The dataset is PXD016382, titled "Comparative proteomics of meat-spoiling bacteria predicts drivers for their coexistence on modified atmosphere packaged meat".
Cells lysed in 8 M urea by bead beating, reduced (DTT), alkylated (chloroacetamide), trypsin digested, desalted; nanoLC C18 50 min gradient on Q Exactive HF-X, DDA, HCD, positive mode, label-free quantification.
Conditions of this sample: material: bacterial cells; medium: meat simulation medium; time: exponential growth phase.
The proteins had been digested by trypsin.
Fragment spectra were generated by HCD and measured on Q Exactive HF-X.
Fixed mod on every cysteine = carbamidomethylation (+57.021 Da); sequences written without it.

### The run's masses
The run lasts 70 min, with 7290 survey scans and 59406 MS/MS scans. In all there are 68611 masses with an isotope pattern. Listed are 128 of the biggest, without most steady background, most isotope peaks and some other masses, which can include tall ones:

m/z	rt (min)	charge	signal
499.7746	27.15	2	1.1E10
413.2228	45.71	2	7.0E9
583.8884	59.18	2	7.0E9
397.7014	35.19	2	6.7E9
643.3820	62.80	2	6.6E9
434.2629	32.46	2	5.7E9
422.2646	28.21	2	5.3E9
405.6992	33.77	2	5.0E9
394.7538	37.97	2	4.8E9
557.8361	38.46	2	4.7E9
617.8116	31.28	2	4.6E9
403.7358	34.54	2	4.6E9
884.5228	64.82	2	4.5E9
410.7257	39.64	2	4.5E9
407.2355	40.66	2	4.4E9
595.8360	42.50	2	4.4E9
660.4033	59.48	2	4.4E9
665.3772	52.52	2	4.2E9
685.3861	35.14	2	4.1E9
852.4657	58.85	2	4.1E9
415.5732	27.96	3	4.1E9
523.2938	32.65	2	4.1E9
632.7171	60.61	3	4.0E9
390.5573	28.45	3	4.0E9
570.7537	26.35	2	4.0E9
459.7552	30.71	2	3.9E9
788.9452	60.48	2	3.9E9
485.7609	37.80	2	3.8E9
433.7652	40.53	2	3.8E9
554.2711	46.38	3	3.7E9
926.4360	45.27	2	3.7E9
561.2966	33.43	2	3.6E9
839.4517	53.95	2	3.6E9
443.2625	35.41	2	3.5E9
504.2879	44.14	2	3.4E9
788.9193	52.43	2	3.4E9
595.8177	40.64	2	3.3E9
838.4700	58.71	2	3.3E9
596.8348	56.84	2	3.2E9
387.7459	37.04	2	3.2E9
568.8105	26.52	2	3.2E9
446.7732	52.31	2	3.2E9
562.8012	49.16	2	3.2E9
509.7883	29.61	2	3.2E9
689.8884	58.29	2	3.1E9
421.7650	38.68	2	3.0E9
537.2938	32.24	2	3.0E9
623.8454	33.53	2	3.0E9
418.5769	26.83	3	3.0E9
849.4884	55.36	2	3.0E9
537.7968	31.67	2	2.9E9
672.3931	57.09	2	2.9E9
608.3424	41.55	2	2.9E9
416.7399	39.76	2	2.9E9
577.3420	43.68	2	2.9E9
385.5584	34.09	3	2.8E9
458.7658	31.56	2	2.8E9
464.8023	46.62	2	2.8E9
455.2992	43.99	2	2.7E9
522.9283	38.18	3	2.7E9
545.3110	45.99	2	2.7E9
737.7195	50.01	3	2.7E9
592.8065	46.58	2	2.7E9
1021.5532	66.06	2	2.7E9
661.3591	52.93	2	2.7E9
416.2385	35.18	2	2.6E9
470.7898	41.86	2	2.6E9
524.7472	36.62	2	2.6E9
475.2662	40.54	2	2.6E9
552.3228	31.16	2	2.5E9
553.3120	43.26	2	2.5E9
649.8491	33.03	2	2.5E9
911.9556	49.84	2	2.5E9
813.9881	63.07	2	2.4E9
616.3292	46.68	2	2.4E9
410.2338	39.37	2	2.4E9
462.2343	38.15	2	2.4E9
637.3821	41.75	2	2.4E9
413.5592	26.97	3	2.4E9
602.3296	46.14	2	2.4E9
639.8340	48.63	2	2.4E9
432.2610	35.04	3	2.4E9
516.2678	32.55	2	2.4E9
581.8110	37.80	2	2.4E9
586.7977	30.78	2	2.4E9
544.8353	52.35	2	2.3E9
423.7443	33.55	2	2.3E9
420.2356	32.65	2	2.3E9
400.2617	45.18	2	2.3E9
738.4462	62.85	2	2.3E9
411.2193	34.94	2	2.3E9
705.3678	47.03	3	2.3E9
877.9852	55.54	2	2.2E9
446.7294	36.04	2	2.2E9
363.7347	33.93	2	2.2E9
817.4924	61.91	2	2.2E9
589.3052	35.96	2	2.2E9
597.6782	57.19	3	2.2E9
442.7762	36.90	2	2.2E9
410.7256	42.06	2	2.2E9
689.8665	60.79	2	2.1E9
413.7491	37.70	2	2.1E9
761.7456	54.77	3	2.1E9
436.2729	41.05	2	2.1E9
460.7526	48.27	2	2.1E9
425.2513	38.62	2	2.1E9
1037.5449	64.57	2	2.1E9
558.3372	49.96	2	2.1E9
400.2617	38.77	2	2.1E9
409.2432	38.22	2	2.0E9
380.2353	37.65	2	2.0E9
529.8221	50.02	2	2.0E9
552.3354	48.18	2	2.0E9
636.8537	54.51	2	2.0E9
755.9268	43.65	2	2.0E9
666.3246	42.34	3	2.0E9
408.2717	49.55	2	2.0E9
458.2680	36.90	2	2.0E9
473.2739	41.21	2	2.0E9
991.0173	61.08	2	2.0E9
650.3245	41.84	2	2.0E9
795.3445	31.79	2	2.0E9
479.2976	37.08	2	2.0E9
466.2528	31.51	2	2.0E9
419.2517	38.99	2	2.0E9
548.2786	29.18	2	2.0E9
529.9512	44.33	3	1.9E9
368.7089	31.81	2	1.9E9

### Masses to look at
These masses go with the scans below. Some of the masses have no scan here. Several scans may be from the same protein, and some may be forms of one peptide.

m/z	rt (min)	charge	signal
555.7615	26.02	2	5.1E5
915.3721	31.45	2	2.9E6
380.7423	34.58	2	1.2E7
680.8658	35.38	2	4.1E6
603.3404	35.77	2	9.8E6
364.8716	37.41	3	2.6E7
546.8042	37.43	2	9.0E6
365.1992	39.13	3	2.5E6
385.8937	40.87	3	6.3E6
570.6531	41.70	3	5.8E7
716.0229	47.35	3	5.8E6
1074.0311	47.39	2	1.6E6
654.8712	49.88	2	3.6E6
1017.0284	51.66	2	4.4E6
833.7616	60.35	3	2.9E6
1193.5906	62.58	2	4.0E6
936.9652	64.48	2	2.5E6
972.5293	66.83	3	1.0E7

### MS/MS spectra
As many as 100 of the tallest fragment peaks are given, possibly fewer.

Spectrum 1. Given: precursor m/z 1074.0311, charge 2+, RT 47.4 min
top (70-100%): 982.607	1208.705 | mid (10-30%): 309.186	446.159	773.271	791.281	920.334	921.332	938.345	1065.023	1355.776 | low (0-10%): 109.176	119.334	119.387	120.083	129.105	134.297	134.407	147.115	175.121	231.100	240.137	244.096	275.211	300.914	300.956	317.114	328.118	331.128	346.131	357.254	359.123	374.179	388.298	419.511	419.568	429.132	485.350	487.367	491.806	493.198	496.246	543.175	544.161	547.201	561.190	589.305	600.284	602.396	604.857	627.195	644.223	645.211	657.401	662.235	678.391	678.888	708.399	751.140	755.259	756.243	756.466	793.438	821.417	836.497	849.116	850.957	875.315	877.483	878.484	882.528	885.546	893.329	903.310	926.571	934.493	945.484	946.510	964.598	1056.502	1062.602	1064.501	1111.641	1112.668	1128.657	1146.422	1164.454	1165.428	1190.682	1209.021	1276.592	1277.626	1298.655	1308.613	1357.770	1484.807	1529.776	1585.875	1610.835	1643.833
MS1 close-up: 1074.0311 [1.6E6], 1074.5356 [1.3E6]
Proposed sequence: DSNEDTEFPEPPSVDVIKK picked at isotope +1 [99%]
Source protein: ABC transporter permease (BTBSAS_50134, A0A1D2LMK8)
Fragment annotation:
m/z 1208.705: y11
m/z 982.607: y9
m/z 1355.776: y12
m/z 791.281: b7
m/z 938.345: b8
m/z 773.271: b7-H2O
m/z 446.159: b4
m/z 1065.023: parent-NH3++
m/z 921.332: b8-NH3
m/z 920.334: b8-H2O
m/z 275.211: y2
m/z 662.235: b6
m/z 561.190: b5
m/z 129.105: y1-H2O
m/z 602.396: y5
m/z 644.223: b6-H2O
m/z 120.083: immonium F
m/z 147.115: y1
m/z 487.367: y4
m/z 1484.807: y13
m/z 645.211: b6-NH3
m/z 885.546: y8
m/z 244.096: int(NE)
m/z 793.438: y14++
m/z 604.857: y11++
m/z 388.298: y3
m/z 1585.875: y14
m/z 544.161: b5-NH3
m/z 328.118: int(EDT-H2O)
m/z 496.246: int(PPSVD)
m/z 678.888: y12++ iso1
m/z 231.100: int(TE)
m/z 359.123: int(NED)
m/z 346.131: int(EDT)
m/z 1164.454: b10
m/z 543.175: b5-H2O
m/z 317.114: b3
m/z 491.806: y9++
m/z 964.598: y9-H2O
m/z 1111.641: y10
m/z 678.391: y12++
m/z 374.179: int(EFP)
m/z 331.128: int(SNE)
m/z 429.132: b4-NH3
m/z 850.957: y15++
m/z 493.198: int(DTEF)
m/z 1190.682: y11-H2O

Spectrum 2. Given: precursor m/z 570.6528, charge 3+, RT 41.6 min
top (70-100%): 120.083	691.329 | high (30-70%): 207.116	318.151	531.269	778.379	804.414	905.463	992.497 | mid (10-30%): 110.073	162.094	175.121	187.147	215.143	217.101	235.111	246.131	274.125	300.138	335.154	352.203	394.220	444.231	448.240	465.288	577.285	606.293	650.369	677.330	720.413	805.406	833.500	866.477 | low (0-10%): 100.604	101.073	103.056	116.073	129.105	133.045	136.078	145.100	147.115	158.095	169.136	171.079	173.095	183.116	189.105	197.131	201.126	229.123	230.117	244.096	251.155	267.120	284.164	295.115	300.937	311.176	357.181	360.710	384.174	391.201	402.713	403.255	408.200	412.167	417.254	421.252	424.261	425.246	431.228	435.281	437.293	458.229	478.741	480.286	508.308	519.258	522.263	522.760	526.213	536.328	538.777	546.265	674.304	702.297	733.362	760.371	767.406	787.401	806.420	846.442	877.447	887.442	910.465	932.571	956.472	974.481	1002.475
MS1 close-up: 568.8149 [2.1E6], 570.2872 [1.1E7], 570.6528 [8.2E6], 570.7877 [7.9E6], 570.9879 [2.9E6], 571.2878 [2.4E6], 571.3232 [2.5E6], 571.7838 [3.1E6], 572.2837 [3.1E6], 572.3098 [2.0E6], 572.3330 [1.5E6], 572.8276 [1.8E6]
Proposed sequence: LTHIPTGLVTASQSER [99%]
Source protein: Peptide chain release factor 2 (prfB, A0A291BYI4)
Fragment annotation:
m/z 778.379: y7
m/z 606.293: y5
m/z 187.147: a2
m/z 175.121: y1
m/z 677.330: y6
m/z 833.500: b8
m/z 465.288: b4
m/z 352.203: b3
m/z 110.073: immonium H
m/z 215.143: b2
m/z 720.413: b7
m/z 197.131: b2-H2O
m/z 391.201: y3
m/z 519.258: y4
m/z 877.447: y8
m/z 932.571: b9
m/z 437.293: a4
m/z 760.371: y7-H2O
m/z 158.095: y1-NH3
m/z 101.073: immonium Q
m/z 360.710: b7++
m/z 417.254: b8++
m/z 508.308: b10-H2O++
Another precursor seems to contribute: FSTLNEICR (2+, m/z 570.29): b2 235.111, y2 335.154, y3 448.240, y4 577.285, y5 691.329, y6 804.414, y7 905.463, y8 992.497

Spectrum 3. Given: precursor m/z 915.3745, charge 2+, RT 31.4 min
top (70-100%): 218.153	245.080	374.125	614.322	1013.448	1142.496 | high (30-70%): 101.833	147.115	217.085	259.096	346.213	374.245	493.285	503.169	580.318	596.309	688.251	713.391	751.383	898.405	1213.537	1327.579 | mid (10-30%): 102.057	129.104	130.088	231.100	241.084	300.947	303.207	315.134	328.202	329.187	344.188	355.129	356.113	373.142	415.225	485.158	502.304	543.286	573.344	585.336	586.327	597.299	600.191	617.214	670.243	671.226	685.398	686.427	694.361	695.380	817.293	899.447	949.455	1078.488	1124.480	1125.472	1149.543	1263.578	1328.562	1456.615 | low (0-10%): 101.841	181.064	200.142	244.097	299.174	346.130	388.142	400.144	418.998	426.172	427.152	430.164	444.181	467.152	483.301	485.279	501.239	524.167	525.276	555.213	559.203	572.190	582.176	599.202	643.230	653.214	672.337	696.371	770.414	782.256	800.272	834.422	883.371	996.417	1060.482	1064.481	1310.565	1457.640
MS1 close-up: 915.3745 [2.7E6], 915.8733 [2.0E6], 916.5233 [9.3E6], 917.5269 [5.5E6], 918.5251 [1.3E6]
Proposed sequence: DEEENAEDM[Oxidation]GNSFQAK [99%]
Source protein: ABC transporter permease (BTBSAS_50134, A0A1D2LMK8)
Fragment annotation:
m/z 245.080: b2
m/z 1013.448: y9
m/z 1142.496: y10
m/z 218.153: y2
m/z 374.125: b3
m/z 751.383: y7
m/z 688.251: b6
m/z 1213.537: y11
m/z 259.096: int(EE)
m/z 346.213: y3
m/z 217.085: a2
m/z 147.115: y1
m/z 580.318: y5
m/z 493.285: y4
m/z 1327.579: y12
m/z 503.169: b4
m/z 949.455: y9-CH4SO
m/z 1078.488: y10-CH4SO
m/z 241.084: int(EE-H2O)
m/z 600.191: b5-NH3
m/z 356.113: b3-H2O
m/z 355.129: int(EEN-H2O)
m/z 671.226: b6-NH3
m/z 373.142: int(EEN)
m/z 329.187: y3-NH3
m/z 129.104: y1-H2O
m/z 328.202: y3-H2O
m/z 694.361: y6
m/z 1263.578: y12-CH4SO
m/z 485.158: b4-H2O
m/z 102.057: immonium E
m/z 1125.472: y10-NH3
m/z 130.088: y1-NH3
m/z 1124.480: y10-H2O
m/z 315.134: int(ENA)
m/z 1456.615: y13
m/z 617.214: b5
m/z 817.293: b7
m/z 670.243: b6-H2O
m/z 231.100: int(EE-CO)
m/z 800.272: b7-NH3
m/z 444.181: int(EENA)
m/z 883.371: parent-CH4SO++
m/z 834.422: y8-CH4SO
m/z 996.417: y9-NH3
m/z 388.142: int(EEE)
m/z 244.097: int(EN)
m/z 599.202: b5-H2O
m/z 430.164: int(NAED)
m/z 200.142: y2-H2O
m/z 346.130: a3

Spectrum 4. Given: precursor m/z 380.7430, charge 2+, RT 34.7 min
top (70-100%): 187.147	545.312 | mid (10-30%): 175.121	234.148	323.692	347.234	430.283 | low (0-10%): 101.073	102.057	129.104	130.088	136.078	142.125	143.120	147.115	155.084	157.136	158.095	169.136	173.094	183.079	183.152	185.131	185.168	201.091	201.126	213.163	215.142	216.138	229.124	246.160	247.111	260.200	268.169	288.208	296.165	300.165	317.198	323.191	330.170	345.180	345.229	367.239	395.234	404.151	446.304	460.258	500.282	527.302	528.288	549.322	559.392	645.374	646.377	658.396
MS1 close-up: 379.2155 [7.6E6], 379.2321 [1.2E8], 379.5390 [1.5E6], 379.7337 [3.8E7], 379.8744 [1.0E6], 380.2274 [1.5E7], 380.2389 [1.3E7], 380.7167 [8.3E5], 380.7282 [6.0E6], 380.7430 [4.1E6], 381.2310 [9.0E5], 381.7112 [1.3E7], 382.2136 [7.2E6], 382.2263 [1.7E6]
Proposed sequence: EALVISK picked at isotope +1 [98%]
Source protein: PF03932 family protein CutC (cutC, A0A1D2LQ14)
Fragment annotation:
m/z 234.148: y2
m/z 347.234: y3
m/z 147.115: y1
m/z 215.142: y4-NH3++
m/z 446.304: y4
m/z 129.104: y1-H2O
m/z 130.088: y1-NH3
m/z 559.392: y5
m/z 102.057: a1
m/z 173.094: a2
m/z 296.165: b3-H2O
m/z 183.079: b2-H2O
m/z 216.138: y2-H2O
m/z 201.091: b2
m/z 395.234: b4-H2O

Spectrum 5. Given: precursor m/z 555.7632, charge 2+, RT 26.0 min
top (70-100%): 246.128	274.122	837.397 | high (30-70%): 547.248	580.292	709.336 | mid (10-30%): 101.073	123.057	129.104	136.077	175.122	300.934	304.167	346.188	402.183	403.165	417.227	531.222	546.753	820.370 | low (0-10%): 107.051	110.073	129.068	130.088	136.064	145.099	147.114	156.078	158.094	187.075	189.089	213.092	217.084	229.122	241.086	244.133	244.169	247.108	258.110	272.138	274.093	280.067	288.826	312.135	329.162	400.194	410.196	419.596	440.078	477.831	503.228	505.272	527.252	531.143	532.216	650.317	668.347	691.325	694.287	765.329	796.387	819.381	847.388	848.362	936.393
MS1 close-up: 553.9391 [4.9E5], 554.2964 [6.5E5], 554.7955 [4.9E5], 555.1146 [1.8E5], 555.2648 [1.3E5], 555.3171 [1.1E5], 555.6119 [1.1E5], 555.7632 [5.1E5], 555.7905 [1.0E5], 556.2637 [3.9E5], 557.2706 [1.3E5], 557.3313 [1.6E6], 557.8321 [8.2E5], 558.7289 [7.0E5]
Proposed sequence: unidentified

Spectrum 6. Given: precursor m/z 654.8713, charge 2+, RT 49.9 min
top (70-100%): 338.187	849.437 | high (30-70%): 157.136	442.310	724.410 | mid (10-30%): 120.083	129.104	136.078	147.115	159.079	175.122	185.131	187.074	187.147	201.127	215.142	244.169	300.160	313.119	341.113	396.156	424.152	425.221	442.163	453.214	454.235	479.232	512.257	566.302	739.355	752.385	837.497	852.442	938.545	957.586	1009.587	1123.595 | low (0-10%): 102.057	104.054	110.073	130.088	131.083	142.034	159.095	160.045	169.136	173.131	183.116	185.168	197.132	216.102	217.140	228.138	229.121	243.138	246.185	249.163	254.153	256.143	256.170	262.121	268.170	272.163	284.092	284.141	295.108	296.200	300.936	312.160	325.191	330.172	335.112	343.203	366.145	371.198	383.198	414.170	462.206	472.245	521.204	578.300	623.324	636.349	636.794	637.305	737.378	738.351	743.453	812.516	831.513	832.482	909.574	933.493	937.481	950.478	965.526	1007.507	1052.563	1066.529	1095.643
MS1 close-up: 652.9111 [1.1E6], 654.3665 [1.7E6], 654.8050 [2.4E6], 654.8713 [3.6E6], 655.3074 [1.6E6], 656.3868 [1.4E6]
Proposed sequence: none found

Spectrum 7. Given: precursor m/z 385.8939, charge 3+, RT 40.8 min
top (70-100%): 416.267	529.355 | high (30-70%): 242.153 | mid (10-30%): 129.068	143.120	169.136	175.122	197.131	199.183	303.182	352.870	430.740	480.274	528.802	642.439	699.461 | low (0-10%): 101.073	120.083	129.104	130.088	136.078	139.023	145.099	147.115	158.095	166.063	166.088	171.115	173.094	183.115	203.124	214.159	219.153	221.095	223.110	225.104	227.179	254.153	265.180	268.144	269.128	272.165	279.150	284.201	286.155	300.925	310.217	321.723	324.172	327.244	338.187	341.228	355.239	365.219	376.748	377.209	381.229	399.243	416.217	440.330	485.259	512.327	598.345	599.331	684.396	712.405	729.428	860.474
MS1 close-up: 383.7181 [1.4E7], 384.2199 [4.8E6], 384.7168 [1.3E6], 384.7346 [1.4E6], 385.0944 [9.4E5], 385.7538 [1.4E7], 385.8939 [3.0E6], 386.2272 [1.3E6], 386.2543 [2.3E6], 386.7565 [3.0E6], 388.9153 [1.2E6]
Proposed sequence: VPVMAMVRPR [99%]
Source protein: PF03932 family protein CutC (cutC, A0A1D2LQ14)
Fragment annotation:
m/z 175.122: y1
m/z 430.740: y7++
m/z 480.274: y8++
m/z 352.870: y9+++
m/z 528.802: y9++
m/z 169.136: a2
m/z 197.131: b2
m/z 365.219: y6++
m/z 860.474: y7
m/z 158.095: y1-NH3
m/z 729.428: y6
m/z 712.405: y6-NH3

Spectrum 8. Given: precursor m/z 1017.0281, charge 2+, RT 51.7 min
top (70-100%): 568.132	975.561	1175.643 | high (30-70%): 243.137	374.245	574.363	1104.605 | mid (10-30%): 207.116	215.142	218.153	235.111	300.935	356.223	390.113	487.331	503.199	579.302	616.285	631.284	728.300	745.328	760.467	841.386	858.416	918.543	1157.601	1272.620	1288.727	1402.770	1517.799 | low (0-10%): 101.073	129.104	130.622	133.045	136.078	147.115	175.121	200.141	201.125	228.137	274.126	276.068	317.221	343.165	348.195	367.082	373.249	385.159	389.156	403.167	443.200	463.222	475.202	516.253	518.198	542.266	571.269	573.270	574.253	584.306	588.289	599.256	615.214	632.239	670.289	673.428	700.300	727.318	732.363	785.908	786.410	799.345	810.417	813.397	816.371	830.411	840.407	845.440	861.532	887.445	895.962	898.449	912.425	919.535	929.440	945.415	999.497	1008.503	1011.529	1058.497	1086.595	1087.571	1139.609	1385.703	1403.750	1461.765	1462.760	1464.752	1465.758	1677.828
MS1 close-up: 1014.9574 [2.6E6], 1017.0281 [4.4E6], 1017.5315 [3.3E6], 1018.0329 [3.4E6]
Proposed sequence: IELCDNLAEGGTSVSIGVAK [99%]
Source protein: PF03932 family protein CutC (cutC, A0A1D2LQ14)
Fragment annotation:
m/z 1175.643: y13
m/z 975.561: y11
m/z 1104.605: y12
m/z 374.245: y4
m/z 574.363: y6
m/z 243.137: b2
m/z 218.153: y2
m/z 728.300: b6-NH3
m/z 745.328: b6
m/z 858.416: b7
m/z 356.223: b3
m/z 918.543: y10
m/z 503.199: int(LCDN)
m/z 487.331: y5
m/z 1517.799: y16
m/z 760.467: y8
m/z 215.142: a2
m/z 1288.727: y14
m/z 841.386: b7-NH3
m/z 1402.770: y15
m/z 390.113: int(CDN)
m/z 631.284: b5
m/z 147.115: y1
m/z 389.156: int(LCD)
m/z 727.318: b6-H2O
m/z 1086.595: y12-H2O
m/z 912.425: b8-NH3
m/z 1677.828: y17
m/z 129.104: y1-H2O
m/z 830.411: y17-H2O++
m/z 274.126: int(LC)
m/z 276.068: int(CD)
m/z 516.253: b4
m/z 403.167: int(ELC)
m/z 673.428: y7
m/z 1058.497: b9
m/z 317.221: y3
m/z 518.198: int(ELCD)
m/z 133.045: immonium C(cam)
m/z 840.407: b7-H2O
m/z 200.141: y2-H2O
m/z 895.962: y18++
m/z 228.137: int(NL)
m/z 343.165: int(DNL)
m/z 201.125: y2-NH3
m/z 1087.571: y12-NH3
m/z 887.445: y18-NH3++
m/z 385.159: int(ELC-H2O)

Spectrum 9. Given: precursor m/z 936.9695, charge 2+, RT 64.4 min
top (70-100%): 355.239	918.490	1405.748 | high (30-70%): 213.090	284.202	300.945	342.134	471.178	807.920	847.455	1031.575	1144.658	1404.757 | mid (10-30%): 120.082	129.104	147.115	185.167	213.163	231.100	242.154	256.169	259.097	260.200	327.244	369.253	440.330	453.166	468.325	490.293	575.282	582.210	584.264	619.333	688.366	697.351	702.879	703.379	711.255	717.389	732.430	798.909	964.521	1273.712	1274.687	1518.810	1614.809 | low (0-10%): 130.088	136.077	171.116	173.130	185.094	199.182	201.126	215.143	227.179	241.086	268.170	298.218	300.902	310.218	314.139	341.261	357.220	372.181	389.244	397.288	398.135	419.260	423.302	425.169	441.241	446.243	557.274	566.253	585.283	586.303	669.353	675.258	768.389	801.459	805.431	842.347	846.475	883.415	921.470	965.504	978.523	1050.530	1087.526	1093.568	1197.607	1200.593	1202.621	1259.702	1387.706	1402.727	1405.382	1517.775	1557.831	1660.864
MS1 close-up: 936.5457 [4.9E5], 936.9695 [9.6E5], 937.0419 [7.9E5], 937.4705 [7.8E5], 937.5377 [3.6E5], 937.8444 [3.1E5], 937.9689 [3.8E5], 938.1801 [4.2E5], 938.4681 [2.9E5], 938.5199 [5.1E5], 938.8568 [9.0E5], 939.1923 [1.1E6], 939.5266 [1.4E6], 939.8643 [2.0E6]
Proposed sequence: EEPDEELLADLETELK [99%]
Source protein: Peptide chain release factor 2 (prfB, A0A291BYI4)
Fragment annotation:
m/z 918.490: y8
m/z 471.178: b4
m/z 1031.575: y9
m/z 807.920: y14++
m/z 342.134: int(EPD)
m/z 1144.658: y10
m/z 847.455: y7
m/z 584.264: int(PDEEL)
m/z 1273.712: y11
m/z 147.115: y1
m/z 697.351: int(PDEELL)
m/z 259.097: b2
m/z 732.430: y6
m/z 711.255: b6-H2O
m/z 490.293: y4
m/z 260.200: y2
m/z 129.104: y1-H2O
m/z 231.100: a2
m/z 619.333: y5
m/z 453.166: b4-H2O
m/z 582.210: b5-H2O
m/z 798.909: y14-H2O++
m/z 1517.775: y13
m/z 241.086: b2-H2O
m/z 842.347: b7
m/z 389.244: y3
m/z 298.218: int(LLA)
m/z 130.088: y1-NH3
m/z 372.181: int(EEL)

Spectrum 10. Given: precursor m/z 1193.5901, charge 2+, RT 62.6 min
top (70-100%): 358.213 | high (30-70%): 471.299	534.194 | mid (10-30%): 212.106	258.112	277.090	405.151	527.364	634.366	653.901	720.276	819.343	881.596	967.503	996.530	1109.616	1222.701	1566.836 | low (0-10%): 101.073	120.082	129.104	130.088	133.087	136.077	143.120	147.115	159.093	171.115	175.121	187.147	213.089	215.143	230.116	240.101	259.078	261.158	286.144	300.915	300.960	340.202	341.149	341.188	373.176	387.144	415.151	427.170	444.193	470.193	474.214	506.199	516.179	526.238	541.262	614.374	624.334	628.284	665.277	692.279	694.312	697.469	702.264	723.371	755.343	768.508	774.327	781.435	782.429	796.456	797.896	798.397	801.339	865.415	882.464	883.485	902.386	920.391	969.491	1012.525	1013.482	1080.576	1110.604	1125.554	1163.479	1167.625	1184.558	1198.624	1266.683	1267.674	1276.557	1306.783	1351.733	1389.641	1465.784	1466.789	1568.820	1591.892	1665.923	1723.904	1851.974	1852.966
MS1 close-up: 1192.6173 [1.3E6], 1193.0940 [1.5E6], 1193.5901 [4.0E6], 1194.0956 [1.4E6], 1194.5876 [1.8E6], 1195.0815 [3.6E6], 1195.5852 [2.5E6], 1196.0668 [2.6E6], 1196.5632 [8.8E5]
Proposed sequence: M[Oxidation]EQEWVTNELINTFYLPNK picked at isotope +1 [99%]
Source protein: ABC transporter permease (BTBSAS_50134, A0A1D2LMK8)
Fragment annotation:
m/z 358.213: y3
m/z 534.194: b4
m/z 471.299: y4
m/z 405.151: b3
m/z 1566.836: y13
m/z 996.530: y8
m/z 720.276: b5
m/z 634.366: y5
m/z 819.343: b6
m/z 277.090: b2
m/z 1109.616: y9
m/z 258.112: int(EQ)
m/z 1222.701: y10
m/z 212.106: int(PN)
m/z 1665.923: y14
m/z 781.435: y6
m/z 1466.789: y12 iso1
m/z 692.279: a5
m/z 261.158: y2
m/z 340.202: y3-H2O
m/z 1465.784: y12
m/z 101.073: immonium Q
m/z 444.193: int(QEW)
m/z 1163.479: b9
m/z 147.115: y1
m/z 1852.966: y15 iso1
m/z 341.149: b3-CH4SO
m/z 1351.733: y11
m/z 341.188: y3-NH3
m/z 129.104: y1-H2O
m/z 755.343: b6-CH4SO
m/z 470.193: b4-CH4SO
m/z 136.077: immonium Y
m/z 387.144: b3-H2O
m/z 230.116: int(EQ-CO)
m/z 920.391: b7
m/z 1276.557: b10
m/z 1389.641: b11
m/z 702.264: b5-H2O
m/z 526.238: int(NTFY)
m/z 1851.974: y15
m/z 801.339: b6-H2O
m/z 213.089: b2-CH4SO
m/z 259.078: b2-H2O
m/z 516.179: b4-H2O
m/z 159.093: immonium W
m/z 902.386: b7-H2O
m/z 120.082: immonium F
m/z 240.101: int(EQ-H2O)
m/z 506.199: a4
m/z 130.088: y1-NH3

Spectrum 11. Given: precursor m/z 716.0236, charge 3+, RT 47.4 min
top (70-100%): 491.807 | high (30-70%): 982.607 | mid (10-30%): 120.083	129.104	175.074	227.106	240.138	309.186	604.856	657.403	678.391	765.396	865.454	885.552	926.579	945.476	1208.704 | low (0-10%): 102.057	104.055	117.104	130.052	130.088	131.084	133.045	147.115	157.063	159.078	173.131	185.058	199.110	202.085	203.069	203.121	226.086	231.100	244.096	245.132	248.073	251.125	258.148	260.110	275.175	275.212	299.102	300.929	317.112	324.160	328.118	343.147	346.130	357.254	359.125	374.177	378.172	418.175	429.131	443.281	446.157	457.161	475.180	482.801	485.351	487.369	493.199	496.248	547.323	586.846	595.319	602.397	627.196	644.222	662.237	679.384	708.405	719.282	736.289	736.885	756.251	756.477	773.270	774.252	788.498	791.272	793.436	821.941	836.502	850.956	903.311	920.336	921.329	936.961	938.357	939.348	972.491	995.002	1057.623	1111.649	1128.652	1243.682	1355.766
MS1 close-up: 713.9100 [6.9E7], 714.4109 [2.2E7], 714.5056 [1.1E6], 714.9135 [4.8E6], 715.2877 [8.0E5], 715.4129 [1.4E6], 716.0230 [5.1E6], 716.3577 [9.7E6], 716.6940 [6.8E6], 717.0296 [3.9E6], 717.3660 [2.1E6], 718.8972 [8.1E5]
Proposed sequence: DSNEDTEFPEPPSVDVIKK [99%]
Source protein: ABC transporter permease (BTBSAS_50134, A0A1D2LMK8)
Fragment annotation:
m/z 491.807: y9++
m/z 982.607: y9
m/z 227.106: int(PE)
m/z 120.083: immonium F
m/z 1208.704: y11
m/z 885.552: y8
m/z 604.856: y11++
m/z 678.391: y12++
m/z 175.074: a2
m/z 129.104: y1-H2O
m/z 147.115: y1
m/z 199.110: int(PE-CO)
m/z 203.069: b2
m/z 346.130: int(EDT)
m/z 938.357: b8
m/z 244.096: int(NE)
m/z 482.801: y9-H2O++
m/z 443.281: y8++
m/z 328.118: int(EDT-H2O)
m/z 446.157: b4
m/z 791.272: b7
m/z 921.329: b8-NH3
m/z 299.102: b3-H2O
m/z 374.177: int(EFP)
m/z 317.112: b3
m/z 773.270: b7-H2O
m/z 231.100: int(TE)
m/z 850.956: y15++
m/z 920.336: b8-H2O
m/z 275.212: y2
m/z 1111.649: y10
m/z 793.436: y14++
m/z 493.199: int(DTEF)
m/z 774.252: b7-NH3
m/z 788.498: y7
m/z 130.088: y1-NH3
m/z 496.248: int(PPSVD)
m/z 547.323: y10-H2O++
m/z 487.369: y4
m/z 185.058: b2-H2O
m/z 602.397: y5
m/z 378.172: int(TEF)
m/z 359.125: int(NED)
m/z 102.057: immonium E
m/z 595.319: int(PPSVDV)
m/z 1355.766: y12
m/z 972.491: y17++
m/z 202.085: int(SN)
m/z 226.086: int(NE-H2O)
m/z 662.237: b6
m/z 245.132: int(FP)
m/z 324.160: int(PEP)
m/z 429.131: b4-NH3
m/z 644.222: b6-H2O
Another precursor seems to contribute: GTVCSLGDNDAMGLVGDKPLK (3+, m/z 716.36): b2 159.078, b3 258.148, y3 357.254, y4 485.351, y6 657.403, y7 756.477, y9 926.579, y10 1057.623, y12 1243.682

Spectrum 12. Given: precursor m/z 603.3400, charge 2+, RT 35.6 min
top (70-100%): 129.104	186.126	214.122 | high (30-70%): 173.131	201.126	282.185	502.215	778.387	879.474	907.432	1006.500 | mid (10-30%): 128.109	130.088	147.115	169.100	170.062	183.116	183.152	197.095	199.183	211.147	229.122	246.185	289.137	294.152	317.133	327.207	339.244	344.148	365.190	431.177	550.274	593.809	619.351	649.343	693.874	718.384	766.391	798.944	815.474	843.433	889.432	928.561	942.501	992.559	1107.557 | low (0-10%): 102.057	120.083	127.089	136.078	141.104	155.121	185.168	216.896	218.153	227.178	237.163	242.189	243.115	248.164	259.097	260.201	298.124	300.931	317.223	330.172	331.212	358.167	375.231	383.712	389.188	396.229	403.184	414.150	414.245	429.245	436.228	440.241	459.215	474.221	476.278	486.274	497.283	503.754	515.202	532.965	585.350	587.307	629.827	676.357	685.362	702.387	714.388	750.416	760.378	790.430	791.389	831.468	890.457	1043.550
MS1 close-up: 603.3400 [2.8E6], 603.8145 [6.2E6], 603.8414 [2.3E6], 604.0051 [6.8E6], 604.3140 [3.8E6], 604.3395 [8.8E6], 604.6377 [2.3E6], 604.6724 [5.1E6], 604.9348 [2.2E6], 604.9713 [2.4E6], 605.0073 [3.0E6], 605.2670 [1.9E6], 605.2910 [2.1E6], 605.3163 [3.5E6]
Proposed sequence: NVIIM[Oxidation]SSQVAK [99%]
Source protein: ABC transporter permease (BTBSAS_50134, A0A1D2LMK8)
Fragment annotation:
m/z 186.126: a2
m/z 214.122: b2
m/z 129.104: y1-H2O
m/z 201.126: y2-NH3
m/z 879.474: y8
m/z 766.391: y7
m/z 992.559: y9
m/z 147.115: y1
m/z 327.207: b3
m/z 197.095: b2-NH3
m/z 815.474: y8-CH4SO
m/z 928.561: y9-CH4SO
m/z 619.351: y6
m/z 130.088: y1-NH3
m/z 440.241: y8++
m/z 702.387: y7-CH4SO
m/z 218.153: y2
m/z 317.223: y3
Another precursor seems to contribute: VTVEEVNAAM[Oxidation]K (2+, m/z 603.81): y2 294.152, y3 365.190, y4 436.228, y5 550.274, y6 649.343, y7 778.387, y8 907.432, y9 1006.500, y10 1107.557

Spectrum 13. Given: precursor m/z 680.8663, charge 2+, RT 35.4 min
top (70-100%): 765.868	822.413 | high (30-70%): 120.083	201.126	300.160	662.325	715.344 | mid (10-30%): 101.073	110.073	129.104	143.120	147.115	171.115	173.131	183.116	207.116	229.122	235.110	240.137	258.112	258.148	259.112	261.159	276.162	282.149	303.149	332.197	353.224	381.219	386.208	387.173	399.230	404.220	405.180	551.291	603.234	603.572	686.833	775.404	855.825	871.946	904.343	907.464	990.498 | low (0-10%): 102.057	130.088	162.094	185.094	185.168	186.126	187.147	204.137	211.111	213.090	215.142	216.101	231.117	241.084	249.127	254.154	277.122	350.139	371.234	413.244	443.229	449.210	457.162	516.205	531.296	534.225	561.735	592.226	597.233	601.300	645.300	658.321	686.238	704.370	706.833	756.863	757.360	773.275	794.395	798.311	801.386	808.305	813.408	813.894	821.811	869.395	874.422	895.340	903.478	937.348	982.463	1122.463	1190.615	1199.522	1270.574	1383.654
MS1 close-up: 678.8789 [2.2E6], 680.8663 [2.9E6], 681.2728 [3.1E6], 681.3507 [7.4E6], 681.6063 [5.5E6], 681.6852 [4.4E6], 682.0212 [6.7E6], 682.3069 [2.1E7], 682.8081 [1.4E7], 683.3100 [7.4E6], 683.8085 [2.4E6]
Proposed sequence: AVSISQATNNVEK [85%]
Source protein: ABC transporter permease (BTBSAS_50134, A0A1D2LMK8)
Fragment annotation:
m/z 129.104: y1-H2O
m/z 143.120: a2
m/z 258.148: b3
m/z 990.498: y9
m/z 353.224: b4-H2O
m/z 276.162: y2
m/z 171.115: b2
m/z 101.073: immonium Q
m/z 147.115: y1
m/z 240.137: b3-H2O
m/z 775.404: y7
m/z 371.234: b4
m/z 1190.615: y11
m/z 704.370: y6
m/z 130.088: y1-NH3
m/z 102.057: immonium E
m/z 443.229: y8-H2O++

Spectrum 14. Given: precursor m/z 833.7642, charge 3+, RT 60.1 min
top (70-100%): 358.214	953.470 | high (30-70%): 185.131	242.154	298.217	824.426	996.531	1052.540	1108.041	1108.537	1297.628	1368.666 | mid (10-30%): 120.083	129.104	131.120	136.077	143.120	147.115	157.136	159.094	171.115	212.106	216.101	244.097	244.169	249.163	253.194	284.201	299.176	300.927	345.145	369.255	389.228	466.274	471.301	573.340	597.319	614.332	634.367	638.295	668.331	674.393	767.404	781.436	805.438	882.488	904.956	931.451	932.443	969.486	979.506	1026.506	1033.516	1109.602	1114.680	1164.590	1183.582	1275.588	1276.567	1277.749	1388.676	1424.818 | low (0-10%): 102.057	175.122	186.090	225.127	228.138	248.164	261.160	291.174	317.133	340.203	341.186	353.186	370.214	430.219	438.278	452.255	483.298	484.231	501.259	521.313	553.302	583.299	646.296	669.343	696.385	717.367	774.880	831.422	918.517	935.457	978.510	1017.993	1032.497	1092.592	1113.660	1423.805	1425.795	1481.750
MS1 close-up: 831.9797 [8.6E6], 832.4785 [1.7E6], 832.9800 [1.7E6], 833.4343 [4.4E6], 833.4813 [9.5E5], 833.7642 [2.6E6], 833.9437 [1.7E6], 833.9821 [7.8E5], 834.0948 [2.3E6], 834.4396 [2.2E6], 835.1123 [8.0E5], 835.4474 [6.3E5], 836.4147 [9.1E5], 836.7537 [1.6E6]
Proposed sequence: KMEQEWVTNELINTFYLPNK picked at isotope +2 [99%]
Source protein: ABC transporter permease (BTBSAS_50134, A0A1D2LMK8)
Fragment annotation:
m/z 358.214: y3
m/z 996.531: y8
m/z 129.104: y1-H2O
m/z 471.301: y4
m/z 638.295: b10++
m/z 931.451: b7
m/z 634.367: y5
m/z 159.094: immonium W
m/z 1275.588: b10
m/z 345.145: int(TNE)
m/z 781.436: y6
m/z 136.077: immonium Y
m/z 120.083: immonium F
m/z 979.506: y8-NH3
m/z 882.488: y7
m/z 1388.676: b11
m/z 147.115: y1
m/z 646.296: b5
m/z 1032.497: b8
m/z 261.160: y2
m/z 978.510: y8-H2O
m/z 341.186: y3-NH3
m/z 1092.592: y9-NH3
m/z 102.057: immonium E
m/z 340.203: y3-H2O

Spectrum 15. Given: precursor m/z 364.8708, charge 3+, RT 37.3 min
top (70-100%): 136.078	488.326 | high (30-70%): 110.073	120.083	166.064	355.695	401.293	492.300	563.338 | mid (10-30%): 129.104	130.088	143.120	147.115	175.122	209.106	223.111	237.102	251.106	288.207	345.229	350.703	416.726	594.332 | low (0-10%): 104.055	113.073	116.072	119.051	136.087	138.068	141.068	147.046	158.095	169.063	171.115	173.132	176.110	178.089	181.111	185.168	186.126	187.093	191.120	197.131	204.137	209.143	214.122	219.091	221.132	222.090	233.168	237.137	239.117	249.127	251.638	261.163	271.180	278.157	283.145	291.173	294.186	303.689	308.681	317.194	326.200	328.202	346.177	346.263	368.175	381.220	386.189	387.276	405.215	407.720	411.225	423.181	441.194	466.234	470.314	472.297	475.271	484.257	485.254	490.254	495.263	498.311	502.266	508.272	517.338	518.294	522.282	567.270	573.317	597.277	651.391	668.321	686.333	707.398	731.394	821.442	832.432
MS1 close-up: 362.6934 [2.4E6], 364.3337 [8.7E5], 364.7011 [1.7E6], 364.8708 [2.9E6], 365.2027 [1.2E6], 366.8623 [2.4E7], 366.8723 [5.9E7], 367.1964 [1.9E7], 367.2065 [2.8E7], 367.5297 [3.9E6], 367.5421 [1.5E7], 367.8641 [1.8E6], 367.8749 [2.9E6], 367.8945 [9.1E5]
Proposed sequence: LFTHVNSFK [99%]
Source protein: ABC transporter permease (BTBSAS_50134, A0A1D2LMK8)
Fragment annotation:
m/z 110.073: immonium H
m/z 120.083: immonium F
m/z 129.104: y1-H2O
m/z 147.115: y1
m/z 594.332: y5
m/z 130.088: y1-NH3
m/z 416.726: y7++
m/z 731.394: y6
m/z 495.263: y4
m/z 233.168: a2
m/z 294.186: y2
m/z 381.220: y3
m/z 407.720: y7-H2O++
m/z 261.163: b2

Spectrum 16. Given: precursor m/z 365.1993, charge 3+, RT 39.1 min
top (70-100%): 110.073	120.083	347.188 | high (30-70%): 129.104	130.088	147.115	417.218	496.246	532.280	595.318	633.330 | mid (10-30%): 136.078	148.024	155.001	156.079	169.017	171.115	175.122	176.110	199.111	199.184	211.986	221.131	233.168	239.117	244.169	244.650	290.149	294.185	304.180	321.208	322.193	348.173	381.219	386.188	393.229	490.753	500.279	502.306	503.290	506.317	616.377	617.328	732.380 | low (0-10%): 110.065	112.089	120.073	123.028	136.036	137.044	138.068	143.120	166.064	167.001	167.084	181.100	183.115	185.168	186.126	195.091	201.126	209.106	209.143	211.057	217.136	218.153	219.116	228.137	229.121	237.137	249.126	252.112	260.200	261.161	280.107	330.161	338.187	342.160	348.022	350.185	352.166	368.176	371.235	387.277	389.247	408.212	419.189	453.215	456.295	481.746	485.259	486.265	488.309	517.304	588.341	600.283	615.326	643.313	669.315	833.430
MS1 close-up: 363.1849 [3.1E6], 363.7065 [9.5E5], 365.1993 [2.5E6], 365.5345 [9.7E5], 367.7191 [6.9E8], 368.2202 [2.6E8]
Relative to scan 15, the neutral mass is about 0.99 Da heavier. The peaks in common include scan 15's b2, y1, y2 and y3. Shifted by that mass, divided by the ion's charge: scan 15's y4 to 496.246, y5 to 595.318, y6 to 732.380, y7++ to 417.218.
Proposed sequence: LFTHVN[Deamidated]SFK [99%]
Source protein: ABC transporter permease (BTBSAS_50134, A0A1D2LMK8)
Fragment annotation:
m/z 120.083: immonium F
m/z 110.073: immonium H
m/z 147.115: y1
m/z 129.104: y1-H2O
m/z 417.218: y7++
m/z 595.318: y5
m/z 496.246: y4
m/z 130.088: y1-NH3
m/z 490.753: y8++
m/z 381.219: y3
m/z 233.168: a2
m/z 732.380: y6
m/z 386.188: int(FTH)
m/z 294.185: y2
m/z 368.176: int(FTH-H2O)
m/z 481.746: y8-H2O++
m/z 338.187: int(THV)
m/z 352.166: int(HVN[Deamidated])
m/z 833.430: y7
m/z 453.215: int(THVN[Deamidated])
m/z 261.161: b2
m/z 485.259: int(FTHV)
m/z 408.212: y7-H2O++

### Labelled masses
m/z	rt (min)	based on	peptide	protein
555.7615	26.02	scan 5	no label	-
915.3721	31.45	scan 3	DEEENAEDM[Oxidation]GNSFQAK	ABC transporter permease (A0A1D2LMK8)
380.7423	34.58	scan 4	EALVISK picked at isotope +1	cutC
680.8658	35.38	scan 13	AVSISQATNNVEK	ABC transporter permease (A0A1D2LMK8)
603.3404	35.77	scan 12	NVIIM[Oxidation]SSQVAK	ABC transporter permease (A0A1D2LMK8)
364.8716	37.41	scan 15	LFTHVNSFK	ABC transporter permease (A0A1D2LMK8)
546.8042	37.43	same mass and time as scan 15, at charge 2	LFTHVNSFK	ABC transporter permease (A0A1D2LMK8)
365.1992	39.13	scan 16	LFTHVN[Deamidated]SFK	ABC transporter permease (A0A1D2LMK8)
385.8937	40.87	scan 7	VPVMAMVRPR	cutC
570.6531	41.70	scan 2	LTHIPTGLVTASQSER	prfB
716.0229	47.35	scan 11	DSNEDTEFPEPPSVDVIKK	ABC transporter permease (A0A1D2LMK8)
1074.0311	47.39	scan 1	DSNEDTEFPEPPSVDVIKK picked at isotope +1	ABC transporter permease (A0A1D2LMK8)
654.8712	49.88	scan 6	no label	-
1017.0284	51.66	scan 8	IELCDNLAEGGTSVSIGVAK	cutC
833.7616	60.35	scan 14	KMEQEWVTNELINTFYLPNK picked at isotope +2	ABC transporter permease (A0A1D2LMK8)
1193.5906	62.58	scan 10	M[Oxidation]EQEWVTNELINTFYLPNK picked at isotope +1	ABC transporter permease (A0A1D2LMK8)
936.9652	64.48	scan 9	EEPDEELLADLETELK	prfB
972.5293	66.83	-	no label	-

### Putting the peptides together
- Scans 1, 3, 10, 11, 12, 13, 14, 15 and 16: 7 peptides of ABC transporter permease (BTBSAS_50134, A0A1D2LMK8). These scans cover residues 35-47, 72-90, 120-135, 168-178, 207-215 and 236-255 of its 499 residues.
- Scans 2 and 9: 2 peptides of Peptide chain release factor 2 (prfB, A0A291BYI4). These scans cover residues 81-96 and 255-270 of its 360 residues.
- Scans 4, 7 and 8: 3 peptides of PF03932 family protein CutC (cutC, A0A1D2LQ14). These scans cover residues 24-50 and 54-63 of its 207 residues.